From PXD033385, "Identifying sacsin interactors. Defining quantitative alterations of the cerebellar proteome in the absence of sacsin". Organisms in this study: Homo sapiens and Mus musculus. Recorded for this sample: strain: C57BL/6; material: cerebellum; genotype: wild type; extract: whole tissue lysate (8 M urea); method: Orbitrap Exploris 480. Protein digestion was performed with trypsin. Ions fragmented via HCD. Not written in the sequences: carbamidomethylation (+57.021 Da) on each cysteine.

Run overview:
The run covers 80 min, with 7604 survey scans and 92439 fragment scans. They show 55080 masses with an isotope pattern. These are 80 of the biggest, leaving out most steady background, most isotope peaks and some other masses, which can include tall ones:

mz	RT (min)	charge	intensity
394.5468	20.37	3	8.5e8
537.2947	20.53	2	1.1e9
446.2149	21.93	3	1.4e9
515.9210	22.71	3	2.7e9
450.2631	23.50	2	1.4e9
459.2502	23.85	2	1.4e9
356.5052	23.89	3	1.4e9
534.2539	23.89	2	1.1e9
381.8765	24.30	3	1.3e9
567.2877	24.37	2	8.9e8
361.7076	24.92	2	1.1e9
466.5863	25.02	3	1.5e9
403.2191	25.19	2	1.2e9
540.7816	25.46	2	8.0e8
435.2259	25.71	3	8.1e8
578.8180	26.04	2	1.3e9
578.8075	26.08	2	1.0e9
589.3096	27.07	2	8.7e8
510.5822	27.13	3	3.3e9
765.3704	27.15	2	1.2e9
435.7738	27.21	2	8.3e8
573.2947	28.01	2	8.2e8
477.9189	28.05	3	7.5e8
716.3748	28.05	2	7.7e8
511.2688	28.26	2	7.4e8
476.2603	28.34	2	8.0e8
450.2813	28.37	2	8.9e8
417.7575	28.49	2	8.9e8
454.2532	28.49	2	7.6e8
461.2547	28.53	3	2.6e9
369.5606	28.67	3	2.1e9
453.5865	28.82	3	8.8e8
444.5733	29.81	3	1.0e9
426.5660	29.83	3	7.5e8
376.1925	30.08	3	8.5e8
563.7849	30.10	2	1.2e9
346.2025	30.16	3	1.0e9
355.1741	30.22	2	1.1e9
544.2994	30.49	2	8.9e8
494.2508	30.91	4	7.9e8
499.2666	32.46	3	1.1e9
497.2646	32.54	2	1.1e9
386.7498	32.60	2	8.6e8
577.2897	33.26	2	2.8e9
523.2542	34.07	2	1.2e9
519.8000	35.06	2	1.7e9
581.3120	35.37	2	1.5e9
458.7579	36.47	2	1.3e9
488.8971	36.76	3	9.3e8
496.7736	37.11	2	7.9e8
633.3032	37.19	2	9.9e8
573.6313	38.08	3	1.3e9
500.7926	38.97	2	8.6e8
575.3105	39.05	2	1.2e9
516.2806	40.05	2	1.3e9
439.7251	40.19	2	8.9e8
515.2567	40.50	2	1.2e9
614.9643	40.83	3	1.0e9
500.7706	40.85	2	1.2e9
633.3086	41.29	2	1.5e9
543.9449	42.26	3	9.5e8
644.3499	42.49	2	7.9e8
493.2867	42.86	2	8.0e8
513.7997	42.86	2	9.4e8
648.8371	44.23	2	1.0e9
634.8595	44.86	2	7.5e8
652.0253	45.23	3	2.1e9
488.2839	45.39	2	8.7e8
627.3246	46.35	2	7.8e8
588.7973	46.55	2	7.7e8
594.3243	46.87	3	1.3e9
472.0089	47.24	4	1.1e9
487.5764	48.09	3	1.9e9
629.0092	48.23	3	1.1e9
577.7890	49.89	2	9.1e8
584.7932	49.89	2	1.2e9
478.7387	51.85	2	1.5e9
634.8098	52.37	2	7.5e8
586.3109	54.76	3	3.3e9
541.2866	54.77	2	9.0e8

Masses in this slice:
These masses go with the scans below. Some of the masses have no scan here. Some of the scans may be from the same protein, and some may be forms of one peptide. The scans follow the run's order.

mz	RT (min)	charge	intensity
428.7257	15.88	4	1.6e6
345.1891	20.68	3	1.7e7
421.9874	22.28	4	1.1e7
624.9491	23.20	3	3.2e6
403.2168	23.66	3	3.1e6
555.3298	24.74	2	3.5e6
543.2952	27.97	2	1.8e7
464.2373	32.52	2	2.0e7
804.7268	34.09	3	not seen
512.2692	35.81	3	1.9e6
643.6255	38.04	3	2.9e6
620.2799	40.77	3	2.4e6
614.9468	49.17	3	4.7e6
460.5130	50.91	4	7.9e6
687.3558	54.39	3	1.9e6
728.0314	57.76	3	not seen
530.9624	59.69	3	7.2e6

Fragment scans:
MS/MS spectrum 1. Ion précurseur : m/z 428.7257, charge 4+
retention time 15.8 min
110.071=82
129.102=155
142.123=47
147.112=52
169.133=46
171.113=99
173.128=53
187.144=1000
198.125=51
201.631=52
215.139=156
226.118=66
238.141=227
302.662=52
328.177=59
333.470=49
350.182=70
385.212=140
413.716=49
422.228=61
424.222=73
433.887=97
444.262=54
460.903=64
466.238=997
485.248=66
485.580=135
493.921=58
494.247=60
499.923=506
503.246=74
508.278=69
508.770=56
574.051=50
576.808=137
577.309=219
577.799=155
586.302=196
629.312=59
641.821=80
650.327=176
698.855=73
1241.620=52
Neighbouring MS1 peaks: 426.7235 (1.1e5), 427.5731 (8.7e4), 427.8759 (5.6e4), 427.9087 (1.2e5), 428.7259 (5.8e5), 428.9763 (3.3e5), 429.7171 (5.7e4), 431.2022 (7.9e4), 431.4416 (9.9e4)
Identified fragments:
238.141  y(4)++
302.662  y(5)++
586.302  y(10)++
650.327  y(11)++
433.887  y(11)+++
698.855  y(12)++
466.238  y(12)+++
499.923  y(13)+++
215.139  b(2)
494.247  b(13)+++
485.248  y(8)-NH3++
641.821  y(11)-NH3++
187.144  a(2)
424.222  parent-H2O++++
198.125  internal PQ-CO
226.118  internal PQ
Peptide call: TITPQNAPREESRGR
How sure: 99%

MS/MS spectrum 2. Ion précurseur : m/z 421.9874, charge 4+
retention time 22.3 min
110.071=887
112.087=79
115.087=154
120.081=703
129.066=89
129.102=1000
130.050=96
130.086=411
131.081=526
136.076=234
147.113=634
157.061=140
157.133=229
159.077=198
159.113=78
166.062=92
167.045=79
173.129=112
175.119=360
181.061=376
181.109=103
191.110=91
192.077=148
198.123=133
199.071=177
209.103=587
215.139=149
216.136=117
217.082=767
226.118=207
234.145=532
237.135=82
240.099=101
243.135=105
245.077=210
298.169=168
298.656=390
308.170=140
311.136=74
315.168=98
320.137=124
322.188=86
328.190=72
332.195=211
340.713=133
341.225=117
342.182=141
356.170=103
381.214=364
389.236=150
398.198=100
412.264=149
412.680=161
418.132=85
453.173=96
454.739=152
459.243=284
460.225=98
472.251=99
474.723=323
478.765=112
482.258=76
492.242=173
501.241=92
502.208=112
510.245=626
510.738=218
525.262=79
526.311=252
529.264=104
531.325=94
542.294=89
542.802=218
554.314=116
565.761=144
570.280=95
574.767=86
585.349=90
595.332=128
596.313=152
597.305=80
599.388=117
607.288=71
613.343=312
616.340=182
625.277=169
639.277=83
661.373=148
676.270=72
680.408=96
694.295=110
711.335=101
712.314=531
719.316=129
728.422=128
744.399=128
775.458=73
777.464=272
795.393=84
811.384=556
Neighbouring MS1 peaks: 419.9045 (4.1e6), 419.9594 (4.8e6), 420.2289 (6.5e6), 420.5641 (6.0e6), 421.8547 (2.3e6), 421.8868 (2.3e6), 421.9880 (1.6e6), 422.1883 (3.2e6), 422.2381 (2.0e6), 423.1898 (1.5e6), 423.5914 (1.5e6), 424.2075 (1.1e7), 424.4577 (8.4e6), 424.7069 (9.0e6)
Identified fragments:
147.113  y(1)
680.408  y(6)
340.713  y(6)++
777.464  y(7)
389.236  y(7)++
554.314  b(4)
342.182  b(5)++
454.739  b(7)++
129.102  y(1)-H2O
130.086  y(1)-NH3
215.139  y(4)-NH3++
332.195  y(6)-NH3++
110.071  imm. H
112.087  imm. R-NH3
120.081  imm. F
Peptide call: IFRHEPQPPHSVLK
How sure: 90%

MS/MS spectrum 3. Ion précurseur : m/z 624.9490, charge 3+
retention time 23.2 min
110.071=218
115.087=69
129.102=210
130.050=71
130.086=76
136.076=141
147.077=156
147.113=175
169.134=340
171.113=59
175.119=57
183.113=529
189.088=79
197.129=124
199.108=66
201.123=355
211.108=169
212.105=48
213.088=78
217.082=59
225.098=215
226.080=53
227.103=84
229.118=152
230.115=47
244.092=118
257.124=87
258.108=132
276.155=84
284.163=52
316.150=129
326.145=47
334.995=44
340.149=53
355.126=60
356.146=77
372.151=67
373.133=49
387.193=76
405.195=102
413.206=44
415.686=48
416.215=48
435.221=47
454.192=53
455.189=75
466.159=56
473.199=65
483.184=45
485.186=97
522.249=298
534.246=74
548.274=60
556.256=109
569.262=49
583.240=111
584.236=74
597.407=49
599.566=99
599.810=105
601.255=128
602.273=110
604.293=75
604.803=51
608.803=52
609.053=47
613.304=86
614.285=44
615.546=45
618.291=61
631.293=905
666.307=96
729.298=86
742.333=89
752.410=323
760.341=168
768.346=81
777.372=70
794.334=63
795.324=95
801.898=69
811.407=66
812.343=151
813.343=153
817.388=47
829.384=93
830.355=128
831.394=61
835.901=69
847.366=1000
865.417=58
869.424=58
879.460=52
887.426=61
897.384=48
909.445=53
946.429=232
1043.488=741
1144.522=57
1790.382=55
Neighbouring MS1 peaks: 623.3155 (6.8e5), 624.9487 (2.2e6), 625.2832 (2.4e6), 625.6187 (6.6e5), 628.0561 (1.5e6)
Identified fragments:
147.113  y(1)
276.155  y(2)
405.195  y(3)
534.246  y(4)
631.293  y(5)
316.150  y(5)++
760.341  y(6)
847.366  y(7)
946.429  y(8)
1043.488  y(9)
522.249  y(9)++
1144.522  y(10)
229.118  b(2)
601.255  b(5)
729.298  b(6)
830.355  b(7)
129.102  y(1)-H2O
130.086  y(1)-NH3
387.193  y(3)-H2O
742.333  y(6)-H2O
372.151  y(6)-NH3++
211.108  b(2)-H2O
340.149  b(3)-H2O
454.192  b(4)-H2O
583.240  b(5)-H2O
812.343  b(7)-H2O
201.123  a(2)
169.134  internal PV-CO
171.113  internal TP-CO
189.088  internal SE-CO
197.129  internal PV
199.108  internal TP
212.105  internal QT-H2O
217.082  internal SE
226.080  internal EN-H2O
227.103  internal EP
230.115  internal QT
244.092  internal EN
258.108  internal EQ
284.163  internal PVS
355.126  internal ENE-H2O
356.146  internal EPE
373.133  internal ENE
473.199  internal NEQT
485.186  internal EPEE
813.343  b(7)-H2O isotope
Peptide call: EVENEQTPVSEPEEEK
How sure: 99%

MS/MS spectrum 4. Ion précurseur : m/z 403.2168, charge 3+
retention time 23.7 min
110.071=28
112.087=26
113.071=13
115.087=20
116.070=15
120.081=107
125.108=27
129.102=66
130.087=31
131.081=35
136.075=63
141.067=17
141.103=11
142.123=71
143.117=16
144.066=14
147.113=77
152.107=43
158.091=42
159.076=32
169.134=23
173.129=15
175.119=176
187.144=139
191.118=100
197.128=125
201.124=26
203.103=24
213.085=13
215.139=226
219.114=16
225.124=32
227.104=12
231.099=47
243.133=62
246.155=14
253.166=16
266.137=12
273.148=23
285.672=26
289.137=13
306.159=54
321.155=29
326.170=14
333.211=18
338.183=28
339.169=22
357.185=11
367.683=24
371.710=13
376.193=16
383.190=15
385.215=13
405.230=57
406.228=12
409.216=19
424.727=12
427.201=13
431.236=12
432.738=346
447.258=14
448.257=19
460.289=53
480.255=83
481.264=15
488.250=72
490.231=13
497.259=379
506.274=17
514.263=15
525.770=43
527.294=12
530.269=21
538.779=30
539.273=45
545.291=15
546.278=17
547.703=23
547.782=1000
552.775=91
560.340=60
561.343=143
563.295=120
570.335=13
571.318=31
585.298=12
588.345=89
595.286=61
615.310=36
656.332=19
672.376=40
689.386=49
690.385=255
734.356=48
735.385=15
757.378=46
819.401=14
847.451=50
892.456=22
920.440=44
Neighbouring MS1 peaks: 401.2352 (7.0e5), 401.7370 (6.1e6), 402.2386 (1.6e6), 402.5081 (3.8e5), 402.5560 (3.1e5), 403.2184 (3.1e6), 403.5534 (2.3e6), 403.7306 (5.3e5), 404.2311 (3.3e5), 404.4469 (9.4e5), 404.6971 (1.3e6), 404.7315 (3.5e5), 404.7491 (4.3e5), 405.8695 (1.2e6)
Identified fragments:
175.119  y(1)
338.183  y(2)
409.216  y(3)
480.255  y(4)
595.286  y(5)
376.193  y(6)++
432.738  y(7)++
497.259  y(8)++
547.782  y(9)++
215.139  b(2)
158.091  y(1)-NH3
321.155  y(2)-NH3
289.137  y(5)-H2O++
734.356  y(6)-NH3
367.683  y(6)-NH3++
847.451  y(7)-NH3
488.250  y(8)-H2O++
538.779  y(9)-H2O++
539.273  y(9)-NH3++
197.128  b(2)-H2O
326.170  b(3)-H2O
187.144  a(2)
203.103  internal TE-CO
213.085  internal TE-H2O
225.124  internal EL-H2O
231.099  internal TE
243.133  internal EL
514.263  internal ELRD
112.087  imm. R-NH3
136.075  imm. Y
Peptide call: LTELRDAAYR
How sure: 90%

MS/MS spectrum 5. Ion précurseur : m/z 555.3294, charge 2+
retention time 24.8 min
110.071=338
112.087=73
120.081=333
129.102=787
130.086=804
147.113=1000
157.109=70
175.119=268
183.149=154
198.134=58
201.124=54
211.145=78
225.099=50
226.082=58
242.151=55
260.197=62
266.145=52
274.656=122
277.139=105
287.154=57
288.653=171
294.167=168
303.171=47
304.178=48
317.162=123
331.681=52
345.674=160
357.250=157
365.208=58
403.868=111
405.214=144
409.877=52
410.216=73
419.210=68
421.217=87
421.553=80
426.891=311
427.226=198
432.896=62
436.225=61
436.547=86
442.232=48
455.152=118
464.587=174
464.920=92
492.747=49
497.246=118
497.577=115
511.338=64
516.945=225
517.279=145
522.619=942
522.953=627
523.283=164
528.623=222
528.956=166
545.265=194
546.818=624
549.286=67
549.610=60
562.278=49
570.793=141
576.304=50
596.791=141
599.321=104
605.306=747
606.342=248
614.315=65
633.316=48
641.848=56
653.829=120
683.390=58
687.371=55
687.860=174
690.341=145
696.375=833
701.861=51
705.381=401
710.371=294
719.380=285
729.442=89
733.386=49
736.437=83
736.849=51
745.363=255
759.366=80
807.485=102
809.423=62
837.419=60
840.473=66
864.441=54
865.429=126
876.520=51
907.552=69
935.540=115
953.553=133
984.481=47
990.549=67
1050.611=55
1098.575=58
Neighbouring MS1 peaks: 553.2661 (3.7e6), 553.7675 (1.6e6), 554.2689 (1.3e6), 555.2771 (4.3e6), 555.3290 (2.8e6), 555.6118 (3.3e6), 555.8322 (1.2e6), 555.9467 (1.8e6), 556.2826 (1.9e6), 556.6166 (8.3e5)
Identified fragments:
175.119  y(1)
599.321  y(6)
840.473  y(8)
953.553  y(9)
511.338  b(4)
736.437  b(7)
807.485  b(8)
935.540  b(9)
157.109  y(1)-H2O
907.552  a(9)
546.818  parent-NH3++
112.087  imm. R-NH3
Peptide call: RLQLPGAAQR
How sure: 90%

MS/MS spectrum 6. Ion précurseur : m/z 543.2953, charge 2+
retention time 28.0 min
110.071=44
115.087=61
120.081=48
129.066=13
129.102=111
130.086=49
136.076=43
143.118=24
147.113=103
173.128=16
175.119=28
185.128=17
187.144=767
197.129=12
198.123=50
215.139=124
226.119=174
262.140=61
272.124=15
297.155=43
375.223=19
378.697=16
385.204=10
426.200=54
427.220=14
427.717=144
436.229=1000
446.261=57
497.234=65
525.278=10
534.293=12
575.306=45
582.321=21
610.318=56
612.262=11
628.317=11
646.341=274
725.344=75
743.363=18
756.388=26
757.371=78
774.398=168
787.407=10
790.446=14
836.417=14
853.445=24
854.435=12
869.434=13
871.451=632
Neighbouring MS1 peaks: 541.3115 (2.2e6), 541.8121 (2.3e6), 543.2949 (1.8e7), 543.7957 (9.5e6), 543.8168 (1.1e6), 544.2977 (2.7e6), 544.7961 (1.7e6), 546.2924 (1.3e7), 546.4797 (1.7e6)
Identified fragments:
147.113  y(1)
262.140  y(2)
375.223  y(3)
446.261  y(4)
575.306  y(5)
646.341  y(6)
774.398  y(7)
871.451  y(8)
436.229  y(8)++
215.139  b(2)
129.102  y(1)-H2O
130.086  y(1)-NH3
756.388  y(7)-H2O
757.371  y(7)-NH3
378.697  y(7)-H2O++
853.445  y(8)-H2O
427.220  y(8)-H2O++
427.717  y(8)-NH3++
197.129  b(2)-H2O
187.144  a(2)
534.293  parent-H2O++
185.128  internal AL
198.123  internal PQ-CO
226.119  internal PQ
272.124  internal AEA
297.155  internal PQA
426.200  internal PQAE
497.234  internal PQAEA
610.318  internal PQAEAL
Peptide call: TLPQAEALDK
How sure: 99%

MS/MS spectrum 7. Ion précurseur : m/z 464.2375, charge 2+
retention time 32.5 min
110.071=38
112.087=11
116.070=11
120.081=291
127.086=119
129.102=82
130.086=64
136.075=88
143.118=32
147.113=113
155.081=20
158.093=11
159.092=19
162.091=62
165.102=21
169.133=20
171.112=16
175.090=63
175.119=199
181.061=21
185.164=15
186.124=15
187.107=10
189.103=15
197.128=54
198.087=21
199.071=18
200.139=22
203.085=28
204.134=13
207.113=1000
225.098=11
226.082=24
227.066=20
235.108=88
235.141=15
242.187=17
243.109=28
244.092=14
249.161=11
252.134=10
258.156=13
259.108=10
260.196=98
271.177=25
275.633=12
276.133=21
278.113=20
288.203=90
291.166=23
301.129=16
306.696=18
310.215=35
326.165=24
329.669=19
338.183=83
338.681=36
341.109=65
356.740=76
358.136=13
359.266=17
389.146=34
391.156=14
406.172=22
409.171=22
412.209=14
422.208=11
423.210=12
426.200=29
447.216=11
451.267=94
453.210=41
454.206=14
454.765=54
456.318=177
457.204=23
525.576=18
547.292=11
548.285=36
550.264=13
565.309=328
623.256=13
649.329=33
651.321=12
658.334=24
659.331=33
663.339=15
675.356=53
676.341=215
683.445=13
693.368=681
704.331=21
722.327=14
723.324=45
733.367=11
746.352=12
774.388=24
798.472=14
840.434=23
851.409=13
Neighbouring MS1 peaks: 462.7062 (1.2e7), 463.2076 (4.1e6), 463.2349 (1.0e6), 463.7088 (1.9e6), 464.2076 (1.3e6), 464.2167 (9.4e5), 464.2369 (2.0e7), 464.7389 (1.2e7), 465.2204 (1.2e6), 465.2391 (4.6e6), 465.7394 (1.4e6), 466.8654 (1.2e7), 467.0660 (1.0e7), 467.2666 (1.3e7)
Identified fragments:
175.119  y(1)
288.203  y(2)
451.267  y(3)
565.309  y(4)
693.368  y(5)
840.434  y(6)
235.108  b(2)
158.093  y(1)-NH3
271.177  y(2)-NH3
548.285  y(4)-NH3
676.341  y(5)-NH3
412.209  y(6)-NH3++
207.113  a(2)
243.109  internal QN
276.133  internal FQ
278.113  internal NY
406.172  internal QNY
112.087  imm. R-NH3
120.081  imm. F
136.075  imm. Y
Peptide call: SFQNYIR
How sure: 99%

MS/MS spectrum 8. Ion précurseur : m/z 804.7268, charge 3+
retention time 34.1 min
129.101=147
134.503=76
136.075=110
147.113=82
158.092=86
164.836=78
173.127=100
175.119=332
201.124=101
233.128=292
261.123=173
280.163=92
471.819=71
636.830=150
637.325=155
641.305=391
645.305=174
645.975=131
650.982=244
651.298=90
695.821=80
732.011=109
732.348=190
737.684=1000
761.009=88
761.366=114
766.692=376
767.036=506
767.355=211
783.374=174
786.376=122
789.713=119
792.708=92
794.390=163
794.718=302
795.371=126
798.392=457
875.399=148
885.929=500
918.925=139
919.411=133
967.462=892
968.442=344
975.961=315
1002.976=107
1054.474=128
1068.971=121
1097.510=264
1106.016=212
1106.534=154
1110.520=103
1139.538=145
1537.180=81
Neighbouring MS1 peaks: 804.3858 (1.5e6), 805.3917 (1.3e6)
Identified fragments:
175.119  y(1)
641.305  y(5)
975.961  y(17)++
1106.016  y(19)++
737.684  y(19)+++
766.692  y(20)+++
201.124  b(2)
732.348  b(7)
636.830  b(11)++
885.929  b(16)++
1002.976  b(18)++
158.092  y(1)-NH3
783.374  y(13)-NH3++
875.399  y(15)-NH3++
918.925  y(16)-NH3++
967.462  y(17)-NH3++
1097.510  y(19)-NH3++
280.163  b(3)-H2O
1110.520  b(20)-NH3++
173.127  a(2)
798.392  parent-H2O+++
233.128  internal PY-CO
261.123  internal PY
136.075  imm. Y
Peptide call: LSPYPSSPMRRPQSADAYMTR at M+1
How sure: 90%

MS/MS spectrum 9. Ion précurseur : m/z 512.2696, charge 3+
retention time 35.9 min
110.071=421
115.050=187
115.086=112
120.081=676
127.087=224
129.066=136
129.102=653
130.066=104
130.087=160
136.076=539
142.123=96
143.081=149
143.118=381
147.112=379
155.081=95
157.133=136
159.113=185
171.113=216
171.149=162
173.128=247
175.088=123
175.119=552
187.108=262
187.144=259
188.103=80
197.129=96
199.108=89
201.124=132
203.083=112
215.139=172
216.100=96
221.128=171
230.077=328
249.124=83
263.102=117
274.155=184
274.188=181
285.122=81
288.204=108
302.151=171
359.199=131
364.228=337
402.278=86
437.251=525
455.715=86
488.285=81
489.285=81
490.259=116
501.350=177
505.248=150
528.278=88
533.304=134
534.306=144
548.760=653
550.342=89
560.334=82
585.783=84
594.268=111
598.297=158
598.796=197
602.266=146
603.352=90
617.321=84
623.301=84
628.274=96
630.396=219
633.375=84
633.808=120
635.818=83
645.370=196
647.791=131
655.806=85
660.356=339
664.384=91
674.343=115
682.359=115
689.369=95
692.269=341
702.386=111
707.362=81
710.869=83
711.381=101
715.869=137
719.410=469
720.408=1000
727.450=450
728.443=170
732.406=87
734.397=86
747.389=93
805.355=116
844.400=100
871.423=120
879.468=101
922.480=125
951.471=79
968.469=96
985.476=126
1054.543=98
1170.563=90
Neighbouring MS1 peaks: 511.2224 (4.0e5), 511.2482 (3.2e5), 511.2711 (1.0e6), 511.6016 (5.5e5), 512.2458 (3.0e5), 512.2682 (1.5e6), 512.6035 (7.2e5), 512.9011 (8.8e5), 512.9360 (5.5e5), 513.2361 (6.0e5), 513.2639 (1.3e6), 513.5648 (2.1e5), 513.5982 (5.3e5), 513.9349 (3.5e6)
Identified fragments:
175.119  y(1)
274.188  y(2)
437.251  y(3)
550.342  y(4)
664.384  y(5)
951.471  y(8)
660.356  y(11)++
710.869  y(12)++
216.100  b(2)
871.423  b(8)
985.476  b(9)
533.304  y(4)-NH3
682.359  b(6)-NH3
188.103  a(2)
136.076  imm. Y
Peptide call: NTLRVDGDNIYVR
How sure: 99%
Another precursor seems to contribute: KM(ox)WDDLPEVVRK (3+, m/z 511.27): y(1) 147.112, y(4) 501.350, y(5) 630.396, b(5) 692.269, y(6) 727.450, b(6) 805.355

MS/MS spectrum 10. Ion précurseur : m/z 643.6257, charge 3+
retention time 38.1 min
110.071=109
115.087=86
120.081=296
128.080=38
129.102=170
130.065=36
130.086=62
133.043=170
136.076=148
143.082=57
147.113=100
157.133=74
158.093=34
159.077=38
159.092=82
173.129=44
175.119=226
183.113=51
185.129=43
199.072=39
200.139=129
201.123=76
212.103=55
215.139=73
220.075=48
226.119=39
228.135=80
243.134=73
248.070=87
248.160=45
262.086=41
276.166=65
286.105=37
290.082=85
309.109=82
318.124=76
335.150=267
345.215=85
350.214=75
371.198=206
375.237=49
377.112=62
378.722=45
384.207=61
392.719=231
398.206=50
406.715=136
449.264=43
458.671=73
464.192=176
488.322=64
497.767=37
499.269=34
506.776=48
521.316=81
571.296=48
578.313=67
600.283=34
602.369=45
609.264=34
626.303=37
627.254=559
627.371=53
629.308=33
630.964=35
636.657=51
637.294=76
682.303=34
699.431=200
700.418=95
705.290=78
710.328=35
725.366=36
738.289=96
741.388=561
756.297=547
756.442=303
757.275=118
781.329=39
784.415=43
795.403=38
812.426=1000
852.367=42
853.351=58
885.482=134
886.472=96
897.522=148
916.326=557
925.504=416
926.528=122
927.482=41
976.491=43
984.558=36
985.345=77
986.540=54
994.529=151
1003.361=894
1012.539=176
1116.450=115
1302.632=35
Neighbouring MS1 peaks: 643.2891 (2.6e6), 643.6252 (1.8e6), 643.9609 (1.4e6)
Identified fragments:
175.119  y(1)
335.150  y(2)
464.192  y(3)
627.254  y(4)
756.297  y(5)
916.326  y(6)
458.671  y(6)++
1003.361  y(7)
1116.450  y(8)
243.134  b(2)
741.388  b(6)
371.198  b(6)++
812.426  b(7)
406.715  b(7)++
925.504  b(8)
1012.539  b(9)
506.776  b(9)++
158.093  y(1)-NH3
318.124  y(2)-NH3
738.289  y(5)-H2O
985.345  y(7)-H2O
795.403  b(7)-NH3
398.206  b(7)-NH3++
994.529  b(9)-H2O
497.767  b(9)-H2O++
215.139  a(2)
637.294  parent-H2O+++
157.133  internal AL-CO
173.129  internal LS-CO
183.113  internal LS-H2O
185.129  internal AL
200.139  internal IN-CO
201.123  internal LS
220.075  internal SC-CO
228.135  internal IN
248.070  internal SC
262.086  internal CE-CO
290.082  internal CE
377.112  internal SCE
133.043  imm. C(cam)
136.076  imm. Y
Peptide call: LERINDALSCEYECR at M+1
How sure: 99%

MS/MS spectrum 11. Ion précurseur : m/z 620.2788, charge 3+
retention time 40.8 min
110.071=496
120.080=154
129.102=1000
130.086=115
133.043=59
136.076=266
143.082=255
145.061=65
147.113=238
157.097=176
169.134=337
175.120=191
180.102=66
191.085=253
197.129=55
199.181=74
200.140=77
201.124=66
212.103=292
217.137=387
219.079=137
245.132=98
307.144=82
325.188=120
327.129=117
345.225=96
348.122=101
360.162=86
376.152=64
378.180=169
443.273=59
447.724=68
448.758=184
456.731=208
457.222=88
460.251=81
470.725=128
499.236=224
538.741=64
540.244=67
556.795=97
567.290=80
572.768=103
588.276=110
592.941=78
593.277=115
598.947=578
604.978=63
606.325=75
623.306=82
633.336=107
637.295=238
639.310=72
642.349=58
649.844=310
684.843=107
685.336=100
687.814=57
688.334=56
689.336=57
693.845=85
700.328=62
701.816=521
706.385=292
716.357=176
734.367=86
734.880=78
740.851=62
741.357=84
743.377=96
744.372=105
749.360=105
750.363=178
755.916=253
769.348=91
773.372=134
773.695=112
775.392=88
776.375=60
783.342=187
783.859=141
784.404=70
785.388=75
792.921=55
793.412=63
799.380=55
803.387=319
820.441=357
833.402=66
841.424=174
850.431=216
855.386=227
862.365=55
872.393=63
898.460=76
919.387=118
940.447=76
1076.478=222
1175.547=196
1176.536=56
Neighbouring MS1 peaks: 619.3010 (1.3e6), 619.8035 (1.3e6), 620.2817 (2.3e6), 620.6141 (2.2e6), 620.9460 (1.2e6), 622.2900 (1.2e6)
Identified fragments:
147.113  y(1)
862.365  y(6)
919.387  y(7)
716.357  b(5)
803.387  b(6)
940.447  b(7)
470.725  b(7)++
499.236  b(8)++
572.768  b(9)++
637.295  b(10)++
701.816  b(11)++
783.342  b(12)++
129.102  y(1)-H2O
130.086  y(1)-NH3
855.386  y(7)-CH4SO
785.388  b(6)-H2O
775.392  a(6)
598.947  parent-CH4SO+++
348.122  internal MES
110.071  imm. H
120.080  imm. F
136.076  imm. Y
Peptide call: WRLMESHGFEEYM(ox)K
How sure: 99%

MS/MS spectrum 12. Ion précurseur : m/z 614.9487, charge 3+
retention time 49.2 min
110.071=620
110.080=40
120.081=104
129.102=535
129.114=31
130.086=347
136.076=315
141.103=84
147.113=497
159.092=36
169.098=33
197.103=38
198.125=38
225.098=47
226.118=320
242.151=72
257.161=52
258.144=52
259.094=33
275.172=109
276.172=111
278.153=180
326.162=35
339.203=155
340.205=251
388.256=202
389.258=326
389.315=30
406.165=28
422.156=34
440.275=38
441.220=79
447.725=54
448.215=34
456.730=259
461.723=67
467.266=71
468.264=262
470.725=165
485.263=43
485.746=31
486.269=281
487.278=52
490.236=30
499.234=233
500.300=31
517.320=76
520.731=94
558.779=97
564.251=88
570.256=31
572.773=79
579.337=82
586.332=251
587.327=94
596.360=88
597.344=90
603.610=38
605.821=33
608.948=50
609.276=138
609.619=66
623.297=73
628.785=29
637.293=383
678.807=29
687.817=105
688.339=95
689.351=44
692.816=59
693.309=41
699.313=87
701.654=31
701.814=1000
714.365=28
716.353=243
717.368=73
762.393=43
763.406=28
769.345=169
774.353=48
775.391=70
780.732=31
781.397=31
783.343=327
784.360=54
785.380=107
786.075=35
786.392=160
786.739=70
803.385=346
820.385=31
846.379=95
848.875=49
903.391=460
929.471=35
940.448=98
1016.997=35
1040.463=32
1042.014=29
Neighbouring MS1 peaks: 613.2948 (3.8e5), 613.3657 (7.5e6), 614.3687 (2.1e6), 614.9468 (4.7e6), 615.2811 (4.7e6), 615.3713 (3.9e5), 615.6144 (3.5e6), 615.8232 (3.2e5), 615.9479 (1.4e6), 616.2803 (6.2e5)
Compared with scan 11, this peptide measures about 15.99 Da lighter. Recurring here: scan 11's b(7), b(7)++, b(8)++, b(9)++, b(10)++, b(11)++, b(12)++ and y(1). Moved by the same mass: that scan's y(6) to 846.379, y(7) to 903.391.
Identified fragments:
147.113  y(1)
278.153  y(2)
441.220  y(3)
570.256  y(4)
699.313  y(5)
846.379  y(6)
903.391  y(7)
1040.463  y(8)
520.731  y(8)++
564.251  y(9)++
716.353  b(5)
803.385  b(6)
940.448  b(7)
470.725  b(7)++
499.234  b(8)++
572.773  b(9)++
637.293  b(10)++
701.814  b(11)++
783.343  b(12)++
848.875  b(13)++
129.102  y(1)-H2O
130.086  y(1)-NH3
326.162  b(2)-NH3
785.380  b(6)-H2O
461.723  b(7)-H2O++
490.236  b(8)-H2O++
628.785  b(10)-NH3++
692.816  b(11)-H2O++
693.309  b(11)-NH3++
774.353  b(12)-H2O++
775.391  a(6)
608.948  parent-H2O+++
609.276  parent-NH3+++
197.103  internal SH-CO
225.098  internal SH
259.094  internal EE
422.156  internal EEY
110.071  imm. H
120.081  imm. F
129.114  imm. R
136.076  imm. Y
159.092  imm. W
Peptide call: WRLMESHGFEEYMK
How sure: 99%

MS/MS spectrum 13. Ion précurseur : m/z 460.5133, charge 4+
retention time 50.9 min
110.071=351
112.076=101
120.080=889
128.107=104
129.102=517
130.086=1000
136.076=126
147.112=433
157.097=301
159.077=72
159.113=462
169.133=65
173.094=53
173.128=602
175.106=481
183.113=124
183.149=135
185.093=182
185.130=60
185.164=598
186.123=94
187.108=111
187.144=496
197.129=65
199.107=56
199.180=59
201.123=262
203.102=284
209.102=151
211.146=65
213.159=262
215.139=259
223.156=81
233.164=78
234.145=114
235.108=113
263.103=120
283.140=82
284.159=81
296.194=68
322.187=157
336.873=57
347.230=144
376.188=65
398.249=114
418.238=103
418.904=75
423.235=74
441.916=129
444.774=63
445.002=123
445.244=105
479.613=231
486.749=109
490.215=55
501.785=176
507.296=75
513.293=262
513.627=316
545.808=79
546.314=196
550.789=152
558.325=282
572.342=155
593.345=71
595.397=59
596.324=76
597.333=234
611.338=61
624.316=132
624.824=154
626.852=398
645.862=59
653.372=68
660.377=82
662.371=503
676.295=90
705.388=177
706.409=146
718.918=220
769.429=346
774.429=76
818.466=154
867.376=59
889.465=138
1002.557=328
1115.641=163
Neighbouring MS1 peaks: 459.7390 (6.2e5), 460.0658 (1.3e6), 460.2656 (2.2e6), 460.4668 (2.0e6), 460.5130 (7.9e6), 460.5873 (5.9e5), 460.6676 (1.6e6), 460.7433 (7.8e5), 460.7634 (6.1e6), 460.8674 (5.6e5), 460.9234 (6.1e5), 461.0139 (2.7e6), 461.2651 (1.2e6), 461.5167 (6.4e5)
Identified fragments:
147.112  y(1)
234.145  y(2)
347.230  y(3)
889.465  y(8)
445.244  y(8)++
1002.557  y(9)
501.785  y(9)++
1115.641  y(10)
558.325  y(10)++
626.852  y(11)++
418.238  y(11)+++
662.371  y(12)++
441.916  y(12)+++
718.918  y(13)++
479.613  y(13)+++
769.429  y(14)++
513.293  y(14)+++
546.314  y(15)+++
203.102  b(2)
129.102  y(1)-H2O
130.086  y(1)-NH3
653.372  y(12)-H2O++
185.093  b(2)-H2O
284.159  b(3)-H2O
175.106  a(2)
173.128  internal TV-CO
183.113  internal TV-H2O
185.130  internal LA
187.144  internal TL-CO
197.129  internal TL-H2O
201.123  internal TV
209.102  internal AH
215.139  internal TL
322.187  internal LAH
423.235  internal TLAH
110.071  imm. H
513.627  y(14)+++ isotope
Peptide call: TTVTLAHLLAAREDLSK
How sure: 99%

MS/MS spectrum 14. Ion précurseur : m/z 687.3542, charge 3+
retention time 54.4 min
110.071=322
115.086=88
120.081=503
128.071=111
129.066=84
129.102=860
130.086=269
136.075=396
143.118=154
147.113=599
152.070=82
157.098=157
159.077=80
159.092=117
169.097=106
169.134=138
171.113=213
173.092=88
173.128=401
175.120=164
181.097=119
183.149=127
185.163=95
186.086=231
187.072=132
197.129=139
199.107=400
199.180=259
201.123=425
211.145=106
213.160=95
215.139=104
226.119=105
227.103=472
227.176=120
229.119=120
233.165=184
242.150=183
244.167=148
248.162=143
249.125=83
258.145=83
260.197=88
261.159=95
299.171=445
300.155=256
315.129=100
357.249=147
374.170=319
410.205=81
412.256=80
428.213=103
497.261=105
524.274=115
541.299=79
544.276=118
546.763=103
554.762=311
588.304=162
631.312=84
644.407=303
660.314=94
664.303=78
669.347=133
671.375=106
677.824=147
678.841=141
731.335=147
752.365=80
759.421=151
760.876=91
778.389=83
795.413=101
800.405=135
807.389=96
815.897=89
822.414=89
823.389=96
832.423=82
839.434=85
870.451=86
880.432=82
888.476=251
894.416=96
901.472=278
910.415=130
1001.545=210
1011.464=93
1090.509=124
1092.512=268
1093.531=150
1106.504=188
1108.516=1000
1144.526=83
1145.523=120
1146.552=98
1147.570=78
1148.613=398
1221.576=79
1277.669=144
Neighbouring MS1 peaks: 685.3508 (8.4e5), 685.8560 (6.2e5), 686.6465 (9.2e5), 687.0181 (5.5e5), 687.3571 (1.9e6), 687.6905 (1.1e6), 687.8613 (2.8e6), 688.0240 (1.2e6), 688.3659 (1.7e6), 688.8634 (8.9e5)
Identified fragments:
175.120  y(1)
497.261  y(4)
660.314  y(5)
807.389  y(6)
894.416  y(7)
1108.516  y(9)
554.762  y(9)++
760.876  y(13)++
171.113  b(2)
299.171  b(3)
412.256  b(4)
1090.509  y(9)-H2O
752.365  y(13)-NH3++
815.897  y(14)-H2O++
143.118  a(2)
300.155  internal GEI
315.129  internal QGE
428.213  internal LQGE
110.071  imm. H
120.081  imm. F
136.075  imm. Y
Peptide call: IGQLQGEIIP(ox)TSFYHQGR
How sure: 20%
Lower-ranked matches: IGQLQGEIIPTSFYH(ox)QGR (confidence 5%)

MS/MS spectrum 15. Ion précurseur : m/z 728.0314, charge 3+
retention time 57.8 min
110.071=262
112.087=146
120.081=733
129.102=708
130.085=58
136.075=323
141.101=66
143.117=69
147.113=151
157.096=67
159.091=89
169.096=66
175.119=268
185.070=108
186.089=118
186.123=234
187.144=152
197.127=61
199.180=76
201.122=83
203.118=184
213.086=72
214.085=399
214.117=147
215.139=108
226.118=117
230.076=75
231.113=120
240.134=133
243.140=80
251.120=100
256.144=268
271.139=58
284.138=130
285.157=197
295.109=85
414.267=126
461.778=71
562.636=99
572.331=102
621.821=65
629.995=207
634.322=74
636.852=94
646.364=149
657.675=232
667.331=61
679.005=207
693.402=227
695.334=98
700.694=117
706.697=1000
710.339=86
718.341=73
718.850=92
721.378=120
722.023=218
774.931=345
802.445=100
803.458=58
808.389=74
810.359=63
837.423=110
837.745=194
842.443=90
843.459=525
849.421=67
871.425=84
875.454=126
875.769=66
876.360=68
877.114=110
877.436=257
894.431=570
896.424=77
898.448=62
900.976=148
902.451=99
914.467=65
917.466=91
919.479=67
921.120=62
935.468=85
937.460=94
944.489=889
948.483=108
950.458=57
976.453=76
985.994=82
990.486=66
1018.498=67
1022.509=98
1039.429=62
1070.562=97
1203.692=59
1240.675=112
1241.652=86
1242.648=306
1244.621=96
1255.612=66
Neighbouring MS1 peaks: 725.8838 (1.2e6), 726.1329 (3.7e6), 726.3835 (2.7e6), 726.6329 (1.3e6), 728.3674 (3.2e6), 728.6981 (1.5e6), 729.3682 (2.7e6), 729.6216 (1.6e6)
Identified fragments:
175.119  y(1)
646.364  y(6)
572.331  y(10)++
636.852  y(11)++
693.402  y(12)++
774.931  y(13)++
843.459  y(14)++
900.976  y(15)++
944.489  y(16)++
629.995  y(16)+++
679.005  y(17)+++
295.109  b(2)
1039.429  b(8)
902.451  b(15)++
914.467  y(8)-NH3
935.468  y(16)-H2O++
231.113  b(2)-CH4SO
695.334  b(11)-H2O++
808.389  b(13)-H2O++
706.697  parent-CH4SO+++
722.023  parent-H2O+++
110.071  imm. H
112.087  imm. R-NH3
120.081  imm. F
136.075  imm. Y
Peptide call: FM(ox)SDHYLEVLREPAVFGR
How sure: 99%

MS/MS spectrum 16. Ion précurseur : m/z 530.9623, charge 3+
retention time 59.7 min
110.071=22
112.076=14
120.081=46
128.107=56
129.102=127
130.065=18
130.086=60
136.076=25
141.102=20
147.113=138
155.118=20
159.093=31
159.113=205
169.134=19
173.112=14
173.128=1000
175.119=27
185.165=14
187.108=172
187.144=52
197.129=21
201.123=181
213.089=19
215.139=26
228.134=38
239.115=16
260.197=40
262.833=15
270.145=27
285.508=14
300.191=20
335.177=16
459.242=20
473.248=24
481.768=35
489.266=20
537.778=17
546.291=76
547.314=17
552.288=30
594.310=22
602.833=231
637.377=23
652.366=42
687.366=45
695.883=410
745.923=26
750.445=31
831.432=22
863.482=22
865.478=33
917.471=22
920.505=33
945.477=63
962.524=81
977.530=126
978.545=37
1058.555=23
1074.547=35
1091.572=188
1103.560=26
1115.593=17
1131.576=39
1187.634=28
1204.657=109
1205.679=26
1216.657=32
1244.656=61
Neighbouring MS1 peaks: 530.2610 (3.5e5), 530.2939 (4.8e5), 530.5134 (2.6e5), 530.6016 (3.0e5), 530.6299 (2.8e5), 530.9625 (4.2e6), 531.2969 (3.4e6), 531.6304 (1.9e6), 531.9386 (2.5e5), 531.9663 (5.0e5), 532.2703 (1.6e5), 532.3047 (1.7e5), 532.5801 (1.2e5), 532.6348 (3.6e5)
Identified fragments:
147.113  y(1)
260.197  y(2)
863.482  y(6)
920.505  y(7)
977.530  y(8)
489.266  y(8)++
1091.572  y(9)
546.291  y(9)++
1204.657  y(10)
602.833  y(10)++
652.366  y(11)++
695.883  y(12)++
201.123  b(2)
129.102  y(1)-H2O
130.086  y(1)-NH3
1074.547  y(9)-NH3
537.778  y(9)-NH3++
1187.634  y(10)-NH3
687.366  y(12)-NH3++
270.145  b(3)-H2O
173.128  a(2)
159.113  internal VS-CO
187.108  internal VS
228.134  internal LN
300.191  internal SVL
120.081  imm. F
159.093  imm. W
Peptide call: TVSVLNGGFRNWLK
How sure: 99%

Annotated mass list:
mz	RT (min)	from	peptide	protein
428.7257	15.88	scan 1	TITPQNAPREESRGR	Bclaf1
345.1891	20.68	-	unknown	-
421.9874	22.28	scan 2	IFRHEPQPPHSVLK	Nckipsd
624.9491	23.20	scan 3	EVENEQTPVSEPEEEK	Epb41l2
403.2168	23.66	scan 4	LTELRDAAYR	Kbtbd11
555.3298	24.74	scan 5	RLQLPGAAQR	Kbtbd11
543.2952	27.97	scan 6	TLPQAEALDK	Ak3
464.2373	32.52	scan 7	SFQNYIR	Rasa3
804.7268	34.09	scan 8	LSPYPSSPMRRPQSADAYMTR at M+1	Wdr47
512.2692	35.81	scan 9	NTLRVDGDNIYVR	Epb41l2
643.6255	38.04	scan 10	LERINDALSCEYECR at M+1	Fam98b
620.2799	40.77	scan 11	WRLMESHGFEEYM(ox)K	Fabp5
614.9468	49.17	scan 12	WRLMESHGFEEYMK	Fabp5
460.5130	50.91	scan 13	TTVTLAHLLAAREDLSK	Fam98b
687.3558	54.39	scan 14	IGQLQGEIIP(ox)TSFYHQGR (only a guess)	Adam23, if the peptide is right
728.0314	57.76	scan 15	FM(ox)SDHYLEVLREPAVFGR	Kbtbd11
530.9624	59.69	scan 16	TVSVLNGGFRNWLK	Tst

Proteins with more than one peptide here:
- Scans 3 and 9: 2 peptides of Band 4.1-like protein 2 (Epb41l2, O70318). These scans cover residues 29-44 and 596-608 of its 988 residues.
- Scans 4, 5 and 15: 3 peptides of Kelch repeat and BTB domain-containing protein 11 (Kbtbd11, Q8BNW9). These scans cover residues 219-228 and 254-281 of its 633 residues.
- Scans 10 and 13: 2 peptides of Protein FAM98B (Fam98b, Q80VD1). These scans cover residues 207-221 and 264-280 of its 429 residues.